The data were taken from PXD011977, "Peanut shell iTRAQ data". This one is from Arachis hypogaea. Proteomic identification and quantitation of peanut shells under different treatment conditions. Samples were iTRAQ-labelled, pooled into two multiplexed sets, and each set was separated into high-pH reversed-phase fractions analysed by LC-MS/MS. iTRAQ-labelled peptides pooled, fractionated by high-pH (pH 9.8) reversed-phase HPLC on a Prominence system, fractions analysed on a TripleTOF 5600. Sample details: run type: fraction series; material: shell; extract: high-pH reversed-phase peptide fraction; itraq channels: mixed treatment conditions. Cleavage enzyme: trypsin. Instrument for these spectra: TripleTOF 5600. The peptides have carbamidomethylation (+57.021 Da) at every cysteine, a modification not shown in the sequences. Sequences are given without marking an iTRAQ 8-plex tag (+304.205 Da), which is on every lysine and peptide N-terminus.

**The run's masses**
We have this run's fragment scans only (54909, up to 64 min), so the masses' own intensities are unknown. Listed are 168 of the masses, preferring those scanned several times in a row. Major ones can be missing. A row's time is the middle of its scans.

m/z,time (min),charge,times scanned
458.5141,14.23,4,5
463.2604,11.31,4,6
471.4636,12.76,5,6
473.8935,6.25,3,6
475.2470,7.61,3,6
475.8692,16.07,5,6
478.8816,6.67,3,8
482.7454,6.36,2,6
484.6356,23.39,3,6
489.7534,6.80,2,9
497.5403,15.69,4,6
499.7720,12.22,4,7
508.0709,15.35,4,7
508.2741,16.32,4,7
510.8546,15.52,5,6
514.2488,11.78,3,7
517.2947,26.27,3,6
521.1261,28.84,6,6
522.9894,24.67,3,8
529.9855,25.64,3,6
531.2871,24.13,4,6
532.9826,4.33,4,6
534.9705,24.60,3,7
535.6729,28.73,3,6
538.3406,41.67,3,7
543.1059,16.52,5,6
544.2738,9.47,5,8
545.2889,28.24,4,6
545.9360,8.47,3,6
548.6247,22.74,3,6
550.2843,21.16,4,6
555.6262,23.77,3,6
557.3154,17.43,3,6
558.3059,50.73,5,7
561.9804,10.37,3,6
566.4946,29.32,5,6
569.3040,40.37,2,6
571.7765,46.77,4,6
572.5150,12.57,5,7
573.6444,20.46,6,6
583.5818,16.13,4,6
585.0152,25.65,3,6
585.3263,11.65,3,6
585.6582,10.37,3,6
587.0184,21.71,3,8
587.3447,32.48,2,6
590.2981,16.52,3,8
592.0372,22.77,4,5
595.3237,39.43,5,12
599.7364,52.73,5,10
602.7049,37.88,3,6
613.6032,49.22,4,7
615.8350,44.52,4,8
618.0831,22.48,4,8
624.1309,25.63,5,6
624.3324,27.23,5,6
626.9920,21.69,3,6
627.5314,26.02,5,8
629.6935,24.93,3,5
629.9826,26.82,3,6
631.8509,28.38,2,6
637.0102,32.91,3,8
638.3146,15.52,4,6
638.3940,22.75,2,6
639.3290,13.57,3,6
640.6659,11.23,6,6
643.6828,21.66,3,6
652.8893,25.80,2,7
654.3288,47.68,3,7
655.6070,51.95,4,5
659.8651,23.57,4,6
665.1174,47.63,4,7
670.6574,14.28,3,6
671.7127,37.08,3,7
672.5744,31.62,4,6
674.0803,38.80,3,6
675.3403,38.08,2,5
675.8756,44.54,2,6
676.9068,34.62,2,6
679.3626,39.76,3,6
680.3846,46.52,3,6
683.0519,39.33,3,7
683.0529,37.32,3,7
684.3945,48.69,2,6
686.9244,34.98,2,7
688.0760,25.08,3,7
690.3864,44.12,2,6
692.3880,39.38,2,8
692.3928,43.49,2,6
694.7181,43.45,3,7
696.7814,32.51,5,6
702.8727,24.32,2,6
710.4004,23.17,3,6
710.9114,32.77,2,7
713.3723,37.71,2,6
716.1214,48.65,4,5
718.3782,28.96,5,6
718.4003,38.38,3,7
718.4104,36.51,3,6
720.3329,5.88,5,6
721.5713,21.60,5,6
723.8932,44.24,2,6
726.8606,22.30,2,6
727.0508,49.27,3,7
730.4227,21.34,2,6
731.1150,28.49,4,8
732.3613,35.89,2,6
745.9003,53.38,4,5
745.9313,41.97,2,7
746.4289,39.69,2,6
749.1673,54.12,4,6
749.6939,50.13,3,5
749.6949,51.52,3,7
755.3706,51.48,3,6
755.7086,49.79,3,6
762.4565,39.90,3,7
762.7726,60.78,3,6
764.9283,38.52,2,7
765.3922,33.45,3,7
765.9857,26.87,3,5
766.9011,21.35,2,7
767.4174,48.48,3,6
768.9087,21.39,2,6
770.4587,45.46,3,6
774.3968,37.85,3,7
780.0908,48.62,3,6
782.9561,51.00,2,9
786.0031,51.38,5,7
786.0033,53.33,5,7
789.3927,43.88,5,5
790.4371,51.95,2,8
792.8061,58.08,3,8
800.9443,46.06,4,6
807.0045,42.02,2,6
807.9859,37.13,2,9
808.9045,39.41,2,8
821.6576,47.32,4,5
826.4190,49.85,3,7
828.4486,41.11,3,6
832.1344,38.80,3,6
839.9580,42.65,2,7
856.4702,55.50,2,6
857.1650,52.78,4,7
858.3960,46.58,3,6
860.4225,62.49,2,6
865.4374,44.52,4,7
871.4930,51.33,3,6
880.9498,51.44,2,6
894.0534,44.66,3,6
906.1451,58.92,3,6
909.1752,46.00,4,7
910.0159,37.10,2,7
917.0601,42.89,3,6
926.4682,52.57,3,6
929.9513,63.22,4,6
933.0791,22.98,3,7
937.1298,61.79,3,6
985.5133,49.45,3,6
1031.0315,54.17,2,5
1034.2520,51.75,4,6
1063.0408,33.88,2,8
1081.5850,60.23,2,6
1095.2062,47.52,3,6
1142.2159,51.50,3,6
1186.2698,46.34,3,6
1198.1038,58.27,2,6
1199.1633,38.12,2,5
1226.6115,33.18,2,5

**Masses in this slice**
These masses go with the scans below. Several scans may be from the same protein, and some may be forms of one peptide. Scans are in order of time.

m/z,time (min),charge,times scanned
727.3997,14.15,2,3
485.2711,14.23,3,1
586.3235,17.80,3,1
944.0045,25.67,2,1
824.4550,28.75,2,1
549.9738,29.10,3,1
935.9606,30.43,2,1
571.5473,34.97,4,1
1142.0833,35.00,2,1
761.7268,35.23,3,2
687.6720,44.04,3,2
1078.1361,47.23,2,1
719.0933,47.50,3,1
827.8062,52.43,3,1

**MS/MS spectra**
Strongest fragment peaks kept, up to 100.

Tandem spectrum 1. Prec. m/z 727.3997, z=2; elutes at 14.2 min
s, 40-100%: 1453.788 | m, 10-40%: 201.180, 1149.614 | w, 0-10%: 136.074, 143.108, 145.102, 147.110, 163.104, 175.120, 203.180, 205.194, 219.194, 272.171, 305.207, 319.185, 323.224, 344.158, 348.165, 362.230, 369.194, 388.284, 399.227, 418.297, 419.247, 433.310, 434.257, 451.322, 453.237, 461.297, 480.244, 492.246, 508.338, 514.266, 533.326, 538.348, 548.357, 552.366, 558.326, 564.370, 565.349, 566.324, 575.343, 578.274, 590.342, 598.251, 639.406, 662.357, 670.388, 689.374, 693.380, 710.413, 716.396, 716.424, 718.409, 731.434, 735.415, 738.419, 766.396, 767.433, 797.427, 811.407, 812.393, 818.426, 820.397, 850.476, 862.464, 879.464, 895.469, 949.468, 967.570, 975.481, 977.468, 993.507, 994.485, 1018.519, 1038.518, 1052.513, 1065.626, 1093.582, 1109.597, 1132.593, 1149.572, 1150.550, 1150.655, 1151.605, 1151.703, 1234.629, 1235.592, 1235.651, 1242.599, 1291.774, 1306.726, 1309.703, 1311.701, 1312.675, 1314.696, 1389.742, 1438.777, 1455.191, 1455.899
Ions assigned: 136.074 = immonium Y, 175.120 = y1, 362.230 = b1, 399.227 = y4-NH3, 433.310 = a2, 461.297 = b2, 558.326 = y6, 575.343 = b3, 710.413 = a4, 716.396 = y8, 718.409 = precursor-H2O++, 738.419 = b4, 879.464 = y9, 993.507 = y10, 1109.597 = b9, 1149.572 = b10-NH3
Likeliest peptide: GVNYASAAAGIR (0.99)
Protein: GDSL esterase/lipase (Ahy_A10g051274, A0A445BCB9)

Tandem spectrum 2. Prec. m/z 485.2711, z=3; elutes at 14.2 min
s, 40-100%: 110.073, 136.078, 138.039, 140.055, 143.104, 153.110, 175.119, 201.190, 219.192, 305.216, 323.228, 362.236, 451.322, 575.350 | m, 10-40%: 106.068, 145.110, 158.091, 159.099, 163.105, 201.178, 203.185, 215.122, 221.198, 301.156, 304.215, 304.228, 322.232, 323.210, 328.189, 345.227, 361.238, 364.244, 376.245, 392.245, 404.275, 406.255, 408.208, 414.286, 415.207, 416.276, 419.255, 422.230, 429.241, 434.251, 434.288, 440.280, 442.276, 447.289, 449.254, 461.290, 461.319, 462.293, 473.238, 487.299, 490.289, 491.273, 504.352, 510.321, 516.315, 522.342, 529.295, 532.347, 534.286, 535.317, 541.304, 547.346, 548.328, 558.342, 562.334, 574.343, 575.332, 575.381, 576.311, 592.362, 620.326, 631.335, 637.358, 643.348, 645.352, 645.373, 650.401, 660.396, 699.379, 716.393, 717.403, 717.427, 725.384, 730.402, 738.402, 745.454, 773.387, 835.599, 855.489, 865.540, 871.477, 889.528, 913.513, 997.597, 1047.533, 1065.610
Same neutral mass as scan 1, in a different charge state and at about the same time. The peaks in common include that scan's b1, b3, b4, y1 and y8.
Ions assigned: 136.078 = immonium Y, 158.091 = y1-NH3, 175.119 = y1, 305.216 = intact tag, 345.227 = y3, 362.236 = b1, 487.299 = y5, 541.304 = y6-NH3, 547.346 = a3, 558.342 = y6, 575.350 = b3, 645.373 = y7, 699.379 = y8-NH3, 716.393 = y8, 738.402 = b4
Likeliest peptide: GVNYASAAAGIR (0.99)
Protein: GDSL esterase/lipase (Ahy_A10g051274, A0A445BCB9)

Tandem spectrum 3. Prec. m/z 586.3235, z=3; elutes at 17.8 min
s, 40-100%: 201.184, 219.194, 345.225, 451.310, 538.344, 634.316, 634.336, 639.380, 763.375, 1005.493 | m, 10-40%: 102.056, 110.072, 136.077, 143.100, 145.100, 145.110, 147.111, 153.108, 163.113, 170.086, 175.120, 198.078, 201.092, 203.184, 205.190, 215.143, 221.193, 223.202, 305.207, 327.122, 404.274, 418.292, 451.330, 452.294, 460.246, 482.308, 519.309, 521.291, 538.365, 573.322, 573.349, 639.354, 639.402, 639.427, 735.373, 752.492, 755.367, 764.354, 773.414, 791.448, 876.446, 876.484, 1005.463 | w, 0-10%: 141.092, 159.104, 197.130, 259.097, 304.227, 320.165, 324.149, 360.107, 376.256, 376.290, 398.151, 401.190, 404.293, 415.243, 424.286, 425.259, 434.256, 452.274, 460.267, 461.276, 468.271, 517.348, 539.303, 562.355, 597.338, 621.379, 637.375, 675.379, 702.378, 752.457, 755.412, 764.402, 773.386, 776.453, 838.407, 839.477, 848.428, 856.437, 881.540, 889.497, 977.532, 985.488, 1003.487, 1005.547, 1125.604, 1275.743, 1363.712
Ions assigned: 102.056 = immonium E, 376.290 = a1, 404.274 = b1, 451.310 = y1, 519.309 = b2, 538.344 = y2, 621.379 = y3-H2O, 634.336 = b3, 639.402 = y3, 752.492 = y4, 763.375 = b4, 876.446 = b5, 881.540 = y5, 1005.493 = b6
Likeliest peptide: VDDELEITSK (0.99)
Protein: Acyl-coenzyme A thioesterase 13 (Ahy_B07g086809, A0A444YAQ7)

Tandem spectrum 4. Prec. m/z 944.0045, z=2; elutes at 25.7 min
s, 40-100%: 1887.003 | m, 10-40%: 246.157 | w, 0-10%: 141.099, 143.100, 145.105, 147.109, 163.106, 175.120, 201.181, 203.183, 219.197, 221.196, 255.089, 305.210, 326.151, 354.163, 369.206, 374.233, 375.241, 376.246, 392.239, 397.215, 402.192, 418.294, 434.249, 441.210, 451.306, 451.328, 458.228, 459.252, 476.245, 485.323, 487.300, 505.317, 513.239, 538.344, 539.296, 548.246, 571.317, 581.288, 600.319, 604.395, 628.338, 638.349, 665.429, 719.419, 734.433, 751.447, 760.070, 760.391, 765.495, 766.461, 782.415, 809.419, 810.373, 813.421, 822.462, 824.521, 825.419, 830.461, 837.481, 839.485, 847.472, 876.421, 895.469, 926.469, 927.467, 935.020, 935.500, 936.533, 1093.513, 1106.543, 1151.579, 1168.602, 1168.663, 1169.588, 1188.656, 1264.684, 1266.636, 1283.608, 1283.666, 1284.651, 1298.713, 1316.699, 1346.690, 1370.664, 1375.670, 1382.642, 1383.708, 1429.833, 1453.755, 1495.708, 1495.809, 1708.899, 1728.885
Ions assigned: 175.120 = y1, 246.157 = y2, 305.210 = intact tag, 392.239 = b1, 441.210 = y4-NH3, 458.228 = y4, 571.317 = y5, 604.395 = b3, 719.419 = b4, 813.421 = y7, 830.461 = b5-NH3, 847.472 = b5, 927.467 = y8, 935.020 = precursor-H2O++, 935.500 = precursor-NH3++, 1151.579 = y10-NH3, 1168.602 = y10, 1188.656 = b8, 1283.608 = y11, 1298.713 = b9-H2O, 1316.699 = b9, 1495.809 = y13
Likeliest peptide: SLVDQLNNQLPDAR (0.99)
Protein: GDSL esterase/lipase (Ahy_A10g051274, A0A445BCB9)

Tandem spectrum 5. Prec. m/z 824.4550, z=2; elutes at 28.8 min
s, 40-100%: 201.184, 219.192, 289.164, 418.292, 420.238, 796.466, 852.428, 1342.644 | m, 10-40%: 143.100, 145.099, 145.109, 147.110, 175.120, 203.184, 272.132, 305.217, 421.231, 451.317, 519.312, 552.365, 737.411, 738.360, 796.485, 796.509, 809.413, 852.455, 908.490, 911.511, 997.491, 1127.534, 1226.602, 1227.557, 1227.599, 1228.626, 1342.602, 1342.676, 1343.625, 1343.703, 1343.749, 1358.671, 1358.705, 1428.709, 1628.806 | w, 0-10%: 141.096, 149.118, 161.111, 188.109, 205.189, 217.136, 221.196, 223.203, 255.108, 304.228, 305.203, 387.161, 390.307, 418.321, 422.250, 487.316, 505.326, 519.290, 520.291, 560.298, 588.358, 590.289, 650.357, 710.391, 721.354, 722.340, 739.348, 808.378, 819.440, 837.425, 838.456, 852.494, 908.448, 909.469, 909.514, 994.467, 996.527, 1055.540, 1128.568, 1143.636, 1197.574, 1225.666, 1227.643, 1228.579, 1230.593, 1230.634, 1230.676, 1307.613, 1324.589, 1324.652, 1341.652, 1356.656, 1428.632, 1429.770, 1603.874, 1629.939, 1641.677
Ions assigned: 390.307 = a1, 418.292 = b1, 451.317 = y1, 487.316 = b2-H2O, 505.326 = b2, 552.365 = y2, 588.358 = b3-H2O, 737.411 = b4, 796.485 = y4, 852.455 = b5, 911.511 = y5, 1230.634 = y8
Likeliest peptide: LSTMDPFTK (0.99)
Protein: Peptidase A1 domain-containing protein (Ahy_A04g021276, A0A445DK78)

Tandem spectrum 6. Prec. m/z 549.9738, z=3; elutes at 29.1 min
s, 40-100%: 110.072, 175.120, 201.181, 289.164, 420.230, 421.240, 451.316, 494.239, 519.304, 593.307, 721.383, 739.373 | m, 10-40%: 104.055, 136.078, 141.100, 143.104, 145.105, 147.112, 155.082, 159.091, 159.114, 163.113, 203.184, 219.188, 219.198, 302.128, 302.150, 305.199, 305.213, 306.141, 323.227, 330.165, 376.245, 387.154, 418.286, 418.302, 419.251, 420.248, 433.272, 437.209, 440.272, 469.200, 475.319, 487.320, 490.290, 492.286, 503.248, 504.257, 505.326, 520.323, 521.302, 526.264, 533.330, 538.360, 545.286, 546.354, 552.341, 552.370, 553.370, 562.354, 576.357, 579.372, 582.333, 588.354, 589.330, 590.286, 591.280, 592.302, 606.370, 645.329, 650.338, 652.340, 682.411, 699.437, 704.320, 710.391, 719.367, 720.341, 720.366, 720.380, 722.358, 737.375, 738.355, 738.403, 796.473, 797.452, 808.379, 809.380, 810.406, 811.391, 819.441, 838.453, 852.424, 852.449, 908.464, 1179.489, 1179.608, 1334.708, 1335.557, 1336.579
The same neutral mass as scan 5, in a different charge state and at about the same time. The peaks in common include that scan's b1, b2, b5, y1, y2 and y4.
Ions assigned: 104.055 = immonium M, 305.213 = intact tag, 418.302 = b1, 451.316 = y1, 487.320 = b2-H2O, 505.326 = b2, 552.370 = y2, 606.370 = b3, 682.411 = y3-NH3, 699.437 = y3, 796.473 = y4, 852.449 = b5, 1179.608 = b8-H2O
Likeliest peptide: LSTMDPFTK (0.90)
Protein: Peptidase A1 domain-containing protein (Ahy_A04g021276, A0A445DK78)

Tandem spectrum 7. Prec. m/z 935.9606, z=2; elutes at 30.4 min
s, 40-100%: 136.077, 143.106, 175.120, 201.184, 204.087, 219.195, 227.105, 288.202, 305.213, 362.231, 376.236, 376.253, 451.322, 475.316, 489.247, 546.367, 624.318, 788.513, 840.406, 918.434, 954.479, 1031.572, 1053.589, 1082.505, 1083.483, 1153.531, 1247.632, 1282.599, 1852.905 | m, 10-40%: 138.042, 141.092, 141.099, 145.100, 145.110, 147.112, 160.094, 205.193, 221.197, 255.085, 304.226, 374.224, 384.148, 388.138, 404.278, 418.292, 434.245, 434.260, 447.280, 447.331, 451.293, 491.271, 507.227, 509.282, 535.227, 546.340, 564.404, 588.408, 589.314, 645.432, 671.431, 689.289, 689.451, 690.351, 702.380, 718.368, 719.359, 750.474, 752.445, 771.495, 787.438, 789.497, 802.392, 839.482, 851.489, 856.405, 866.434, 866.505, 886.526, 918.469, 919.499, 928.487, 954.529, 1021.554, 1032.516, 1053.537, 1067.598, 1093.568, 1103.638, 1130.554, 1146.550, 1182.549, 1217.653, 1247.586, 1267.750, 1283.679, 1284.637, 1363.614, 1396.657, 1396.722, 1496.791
Ions assigned: 175.120 = y1, 288.202 = y2, 305.213 = intact tag, 362.231 = b1, 624.318 = b3, 718.368 = y6, 840.406 = b5, 918.469 = y8, 1146.550 = y10, 1247.632 = y11, 1282.599 = b9
Likeliest peptide: GFDTDIAEEATEIR (0.90)
Protein: Major facilitator superfamily (MFS) profile domain-containing protein (Ahy_B06g086119, A0A444YWS1)

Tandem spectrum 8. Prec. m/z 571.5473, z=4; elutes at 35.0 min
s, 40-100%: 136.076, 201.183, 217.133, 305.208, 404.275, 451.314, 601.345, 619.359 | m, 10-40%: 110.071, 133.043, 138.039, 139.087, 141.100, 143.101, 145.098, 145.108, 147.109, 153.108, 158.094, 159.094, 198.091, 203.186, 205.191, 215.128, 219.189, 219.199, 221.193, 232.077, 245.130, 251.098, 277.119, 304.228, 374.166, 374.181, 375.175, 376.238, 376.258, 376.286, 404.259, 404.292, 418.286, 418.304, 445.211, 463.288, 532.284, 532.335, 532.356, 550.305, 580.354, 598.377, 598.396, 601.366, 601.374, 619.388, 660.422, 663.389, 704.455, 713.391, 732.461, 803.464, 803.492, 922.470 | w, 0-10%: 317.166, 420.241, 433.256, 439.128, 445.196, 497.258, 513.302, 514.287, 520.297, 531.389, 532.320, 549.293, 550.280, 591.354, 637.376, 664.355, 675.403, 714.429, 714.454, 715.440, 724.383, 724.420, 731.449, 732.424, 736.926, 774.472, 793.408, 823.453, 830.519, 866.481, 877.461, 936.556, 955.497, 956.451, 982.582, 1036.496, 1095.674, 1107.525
Ions assigned: 133.043 = immonium C(cam), 136.076 = immonium Y, 305.208 = intact tag, 374.166 = internal-PFE, 376.286 = a1, 404.275 = b1, 451.314 = y1, 532.335 = b2, 598.396 = y2, 601.366 = b3-H2O, 619.359 = b3, 704.455 = a4, 714.454 = b4-H2O, 715.440 = b4-NH3, 732.461 = b4, 803.492 = b5, 1036.496 = y5, 1107.525 = y6
Likeliest peptide: VQSIAPFEACYDFK (0.99)
Protein: Peptidase A1 domain-containing protein (Ahy_A04g021276, A0A445DK78)

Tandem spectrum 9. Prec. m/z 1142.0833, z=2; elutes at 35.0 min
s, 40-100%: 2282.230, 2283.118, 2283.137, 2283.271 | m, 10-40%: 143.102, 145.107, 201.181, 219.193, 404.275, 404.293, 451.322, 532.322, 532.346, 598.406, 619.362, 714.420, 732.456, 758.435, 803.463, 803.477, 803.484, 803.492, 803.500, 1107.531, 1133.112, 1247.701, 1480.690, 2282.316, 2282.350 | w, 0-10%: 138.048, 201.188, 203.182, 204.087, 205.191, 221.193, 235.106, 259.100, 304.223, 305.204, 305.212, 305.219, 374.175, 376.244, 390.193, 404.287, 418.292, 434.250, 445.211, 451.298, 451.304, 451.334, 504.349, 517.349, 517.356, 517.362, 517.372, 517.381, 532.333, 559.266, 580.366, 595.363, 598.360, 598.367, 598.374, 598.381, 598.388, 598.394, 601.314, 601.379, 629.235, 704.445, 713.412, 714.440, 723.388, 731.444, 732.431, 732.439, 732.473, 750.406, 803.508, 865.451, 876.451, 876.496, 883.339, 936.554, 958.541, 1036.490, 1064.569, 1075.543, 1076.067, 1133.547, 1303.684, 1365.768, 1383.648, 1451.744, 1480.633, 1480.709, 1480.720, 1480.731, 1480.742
The same neutral mass as scan 8, in a different charge state and at about the same time. Shared peaks include that scan's b2, b3, b4, b5, y1, y2, y5 and y6.
Ions assigned: 305.212 = intact tag, 404.275 = b1, 451.322 = y1, 504.349 = a2, 532.333 = b2, 598.388 = y2, 619.362 = b3, 713.412 = y3, 714.440 = b4-H2O, 732.456 = b4, 803.492 = b5, 876.451 = y12++, 1036.490 = y5, 1107.531 = y6, 1133.112 = precursor-H2O++, 1247.701 = b9, 1383.648 = y8, 1480.709 = y9
Likeliest peptide: VQSIAPFEACYDFK (0.99)
Protein: Peptidase A1 domain-containing protein (Ahy_A04g021276, A0A445DK78)

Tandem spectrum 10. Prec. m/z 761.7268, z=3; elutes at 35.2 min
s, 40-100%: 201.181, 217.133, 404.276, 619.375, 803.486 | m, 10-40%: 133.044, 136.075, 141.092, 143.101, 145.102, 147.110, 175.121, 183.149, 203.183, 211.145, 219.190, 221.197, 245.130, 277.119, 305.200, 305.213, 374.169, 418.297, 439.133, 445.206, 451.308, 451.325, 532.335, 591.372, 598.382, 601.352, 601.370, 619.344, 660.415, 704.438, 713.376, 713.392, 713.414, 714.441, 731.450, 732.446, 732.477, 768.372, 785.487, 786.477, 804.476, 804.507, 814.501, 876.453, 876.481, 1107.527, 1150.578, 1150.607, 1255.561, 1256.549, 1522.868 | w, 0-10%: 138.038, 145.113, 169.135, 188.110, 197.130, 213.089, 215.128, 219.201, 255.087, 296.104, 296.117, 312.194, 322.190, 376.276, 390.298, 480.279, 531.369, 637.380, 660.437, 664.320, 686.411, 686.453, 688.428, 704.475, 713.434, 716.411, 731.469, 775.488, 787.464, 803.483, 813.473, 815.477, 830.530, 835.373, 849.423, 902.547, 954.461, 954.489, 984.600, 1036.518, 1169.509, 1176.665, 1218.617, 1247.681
The same neutral mass as scan 8, in a different charge state and at about the same time. Shared peaks include that scan's b1, b2, b4, b5, y1, y2, y5 and y6.
Ions assigned: 136.075 = immonium Y, 305.213 = intact tag, 374.169 = internal-PFE, 376.276 = a1, 404.276 = b1, 445.206 = internal-APFE, 451.325 = y1, 532.335 = b2, 591.372 = a3, 598.382 = y2, 601.352 = b3-H2O, 619.375 = b3, 713.414 = y3, 714.441 = b4-H2O, 732.446 = b4, 775.488 = a5, 785.487 = b5-H2O, 786.477 = b5-NH3, 803.486 = b5, 876.481 = y4, 1036.518 = y5, 1107.527 = y6, 1176.665 = b8, 1247.681 = b9
Likeliest peptide: VQSIAPFEACYDFK (0.99)
Protein: Peptidase A1 domain-containing protein (Ahy_A04g021276, A0A445DK78)

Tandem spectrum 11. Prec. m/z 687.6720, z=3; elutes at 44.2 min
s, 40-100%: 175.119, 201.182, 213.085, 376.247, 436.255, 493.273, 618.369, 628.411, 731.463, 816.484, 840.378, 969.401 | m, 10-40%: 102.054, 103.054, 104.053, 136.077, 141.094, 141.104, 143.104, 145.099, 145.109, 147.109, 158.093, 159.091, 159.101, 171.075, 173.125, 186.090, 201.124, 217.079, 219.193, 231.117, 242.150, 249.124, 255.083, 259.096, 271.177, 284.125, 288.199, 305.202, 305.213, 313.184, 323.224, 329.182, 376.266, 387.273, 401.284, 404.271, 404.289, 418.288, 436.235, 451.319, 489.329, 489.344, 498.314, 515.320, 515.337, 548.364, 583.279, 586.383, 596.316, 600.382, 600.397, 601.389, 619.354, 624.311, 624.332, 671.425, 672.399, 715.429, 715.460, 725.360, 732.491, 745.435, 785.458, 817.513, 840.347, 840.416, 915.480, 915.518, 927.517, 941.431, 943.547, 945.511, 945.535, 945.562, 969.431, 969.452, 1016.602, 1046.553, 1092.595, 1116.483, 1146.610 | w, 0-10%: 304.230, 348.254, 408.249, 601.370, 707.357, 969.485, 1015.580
Ions assigned: 102.054 = immonium E, 104.053 = immonium M, 158.093 = y1-NH3, 175.119 = y1, 271.177 = y2-NH3, 288.199 = y2, 305.213 = intact tag, 329.182 = internal-SLQ, 387.273 = y3, 436.255 = b1, 493.273 = b2, 515.337 = y4, 596.316 = a3, 624.311 = b3, 628.411 = y5, 707.357 = b4-H2O, 715.460 = y6, 725.360 = b4, 816.484 = y7, 840.378 = b5, 927.517 = y8-H2O, 941.431 = a6, 945.535 = y8, 969.431 = b6, 1092.595 = y9, 1116.483 = b7
Likeliest peptide: MGMTDEFETSLQVLR (0.99)
Protein: Major facilitator superfamily (MFS) profile domain-containing protein (Ahy_B06g086119, A0A444YWS1)
Further peaks fit a co-eluting peptide: AIELPDAMENAGAALIR (3+), giving 401.284 = y3, 489.329 = b2, 600.382 = y6, 731.463 = b4, 785.458 = y8

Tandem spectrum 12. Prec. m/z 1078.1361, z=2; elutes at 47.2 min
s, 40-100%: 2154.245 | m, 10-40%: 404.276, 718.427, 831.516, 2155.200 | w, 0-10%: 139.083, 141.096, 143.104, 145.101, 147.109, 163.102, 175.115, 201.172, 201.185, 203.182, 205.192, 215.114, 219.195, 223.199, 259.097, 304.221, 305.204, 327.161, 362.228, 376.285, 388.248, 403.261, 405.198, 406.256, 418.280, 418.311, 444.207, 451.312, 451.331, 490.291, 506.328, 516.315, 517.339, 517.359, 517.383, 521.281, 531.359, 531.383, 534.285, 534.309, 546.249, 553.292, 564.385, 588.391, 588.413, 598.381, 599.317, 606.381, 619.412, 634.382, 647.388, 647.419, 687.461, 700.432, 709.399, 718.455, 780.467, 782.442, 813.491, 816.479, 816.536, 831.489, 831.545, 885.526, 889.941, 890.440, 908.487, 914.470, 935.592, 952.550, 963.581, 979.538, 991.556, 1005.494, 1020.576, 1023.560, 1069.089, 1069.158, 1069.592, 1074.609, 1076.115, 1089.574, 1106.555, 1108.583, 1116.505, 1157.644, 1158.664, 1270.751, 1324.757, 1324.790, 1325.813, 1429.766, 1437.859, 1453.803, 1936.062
Ions assigned: 406.256 = b1, 451.312 = y1, 506.328 = a2, 534.309 = b2, 598.381 = y2, 619.412 = a3, 647.388 = b3, 700.432 = b4-H2O, 718.427 = b4, 813.491 = b5-H2O, 831.516 = b5, 885.526 = y5, 1270.751 = b9, 1324.757 = y9, 1437.859 = y10
Likeliest peptide: TQLALPTQISSLFK (0.99)
Protein: Peptidase A1 domain-containing protein (Ahy_A04g021276, A0A445DK78)

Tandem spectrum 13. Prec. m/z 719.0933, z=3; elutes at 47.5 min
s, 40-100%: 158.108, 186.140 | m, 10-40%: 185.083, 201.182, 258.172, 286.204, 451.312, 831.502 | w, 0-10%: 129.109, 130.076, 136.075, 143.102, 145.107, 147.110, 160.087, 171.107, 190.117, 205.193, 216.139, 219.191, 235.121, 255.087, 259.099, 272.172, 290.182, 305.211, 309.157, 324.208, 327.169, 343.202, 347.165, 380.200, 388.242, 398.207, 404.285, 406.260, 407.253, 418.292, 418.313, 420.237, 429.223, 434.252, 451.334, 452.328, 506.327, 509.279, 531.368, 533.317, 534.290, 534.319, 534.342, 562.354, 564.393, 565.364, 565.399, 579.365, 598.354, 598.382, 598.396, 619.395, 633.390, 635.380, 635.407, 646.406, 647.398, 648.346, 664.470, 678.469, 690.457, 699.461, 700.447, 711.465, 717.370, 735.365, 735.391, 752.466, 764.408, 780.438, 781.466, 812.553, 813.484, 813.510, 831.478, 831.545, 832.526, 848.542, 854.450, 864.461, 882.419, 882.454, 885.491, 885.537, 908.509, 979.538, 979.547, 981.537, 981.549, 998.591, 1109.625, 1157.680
Same neutral mass as scan 12, in a different charge state and at about the same time. Recurring here: scan 12's b1, b2, b3, y1, y2 and y5.
Ions assigned: 305.211 = intact tag, 406.260 = b1, 451.312 = y1, 506.327 = a2, 534.319 = b2, 598.382 = y2, 619.395 = a3, 647.398 = b3, 711.465 = y3, 781.466 = y4-NH3, 813.510 = b5-H2O, 885.537 = y5, 1109.625 = y7-NH3, 1157.680 = b8
Likeliest peptide: TQLALPTQISSLFK (0.90)
Protein: Peptidase A1 domain-containing protein (Ahy_A04g021276, A0A445DK78)

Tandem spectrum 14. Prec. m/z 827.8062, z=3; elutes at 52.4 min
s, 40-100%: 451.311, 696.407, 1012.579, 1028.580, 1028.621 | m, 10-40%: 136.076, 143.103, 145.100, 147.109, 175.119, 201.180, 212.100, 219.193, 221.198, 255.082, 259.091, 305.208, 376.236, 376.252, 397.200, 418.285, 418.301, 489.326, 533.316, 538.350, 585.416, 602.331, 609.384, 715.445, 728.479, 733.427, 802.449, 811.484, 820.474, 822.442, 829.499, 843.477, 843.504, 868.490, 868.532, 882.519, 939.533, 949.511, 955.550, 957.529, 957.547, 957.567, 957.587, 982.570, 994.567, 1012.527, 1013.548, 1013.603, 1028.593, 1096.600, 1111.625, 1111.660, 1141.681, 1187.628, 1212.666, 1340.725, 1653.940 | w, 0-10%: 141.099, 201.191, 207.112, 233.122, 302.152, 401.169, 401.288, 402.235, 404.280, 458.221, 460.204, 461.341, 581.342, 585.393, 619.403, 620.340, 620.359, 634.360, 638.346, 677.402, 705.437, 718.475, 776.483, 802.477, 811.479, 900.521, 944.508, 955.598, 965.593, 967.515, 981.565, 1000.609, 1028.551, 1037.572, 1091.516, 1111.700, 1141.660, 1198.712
Ions assigned: none
Likeliest peptide: no confident match

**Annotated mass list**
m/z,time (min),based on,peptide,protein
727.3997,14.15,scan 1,GVNYASAAAGIR,GDSL esterase/lipase (A0A445BCB9)
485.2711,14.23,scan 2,GVNYASAAAGIR,GDSL esterase/lipase (A0A445BCB9)
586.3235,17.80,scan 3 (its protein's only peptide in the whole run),VDDELEITSK,Acyl-coenzyme A thioesterase 13 (A0A444YAQ7) (rests on one peptide)
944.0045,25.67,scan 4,SLVDQLNNQLPDAR,GDSL esterase/lipase (A0A445BCB9)
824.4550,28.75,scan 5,LSTMDPFTK,Peptidase A1 domain-containing protein (A0A445DK78)
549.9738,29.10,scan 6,LSTMDPFTK,Peptidase A1 domain-containing protein (A0A445DK78)
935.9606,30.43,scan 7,GFDTDIAEEATEIR,Major facilitator superfamily (MFS) profile domain-containing protein (A0A444YWS1)
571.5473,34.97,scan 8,VQSIAPFEACYDFK,Peptidase A1 domain-containing protein (A0A445DK78)
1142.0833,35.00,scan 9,VQSIAPFEACYDFK,Peptidase A1 domain-containing protein (A0A445DK78)
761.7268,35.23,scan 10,VQSIAPFEACYDFK,Peptidase A1 domain-containing protein (A0A445DK78)
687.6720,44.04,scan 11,MGMTDEFETSLQVLR,Major facilitator superfamily (MFS) profile domain-containing protein (A0A444YWS1)
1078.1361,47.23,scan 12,TQLALPTQISSLFK,Peptidase A1 domain-containing protein (A0A445DK78)
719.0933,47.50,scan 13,TQLALPTQISSLFK,Peptidase A1 domain-containing protein (A0A445DK78)
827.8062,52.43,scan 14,not assigned,-

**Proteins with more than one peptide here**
- Scans 1, 2 and 4: 2 peptides of GDSL esterase/lipase (Ahy_A10g051274, A0A445BCB9). These scans cover residues 105-116 and 257-270 of its 994 residues.
- Scans 5, 6, 8, 9, 10, 12 and 13: 3 peptides of Peptidase A1 domain-containing protein (Ahy_A04g021276, A0A445DK78). These scans cover residues 175-188, 285-293 and 318-331 of its 425 residues.
- Scans 7 and 11: 2 peptides of Major facilitator superfamily (MFS) profile domain-containing protein (Ahy_B06g086119, A0A444YWS1). These scans cover residues 229-257 of its 486 residues.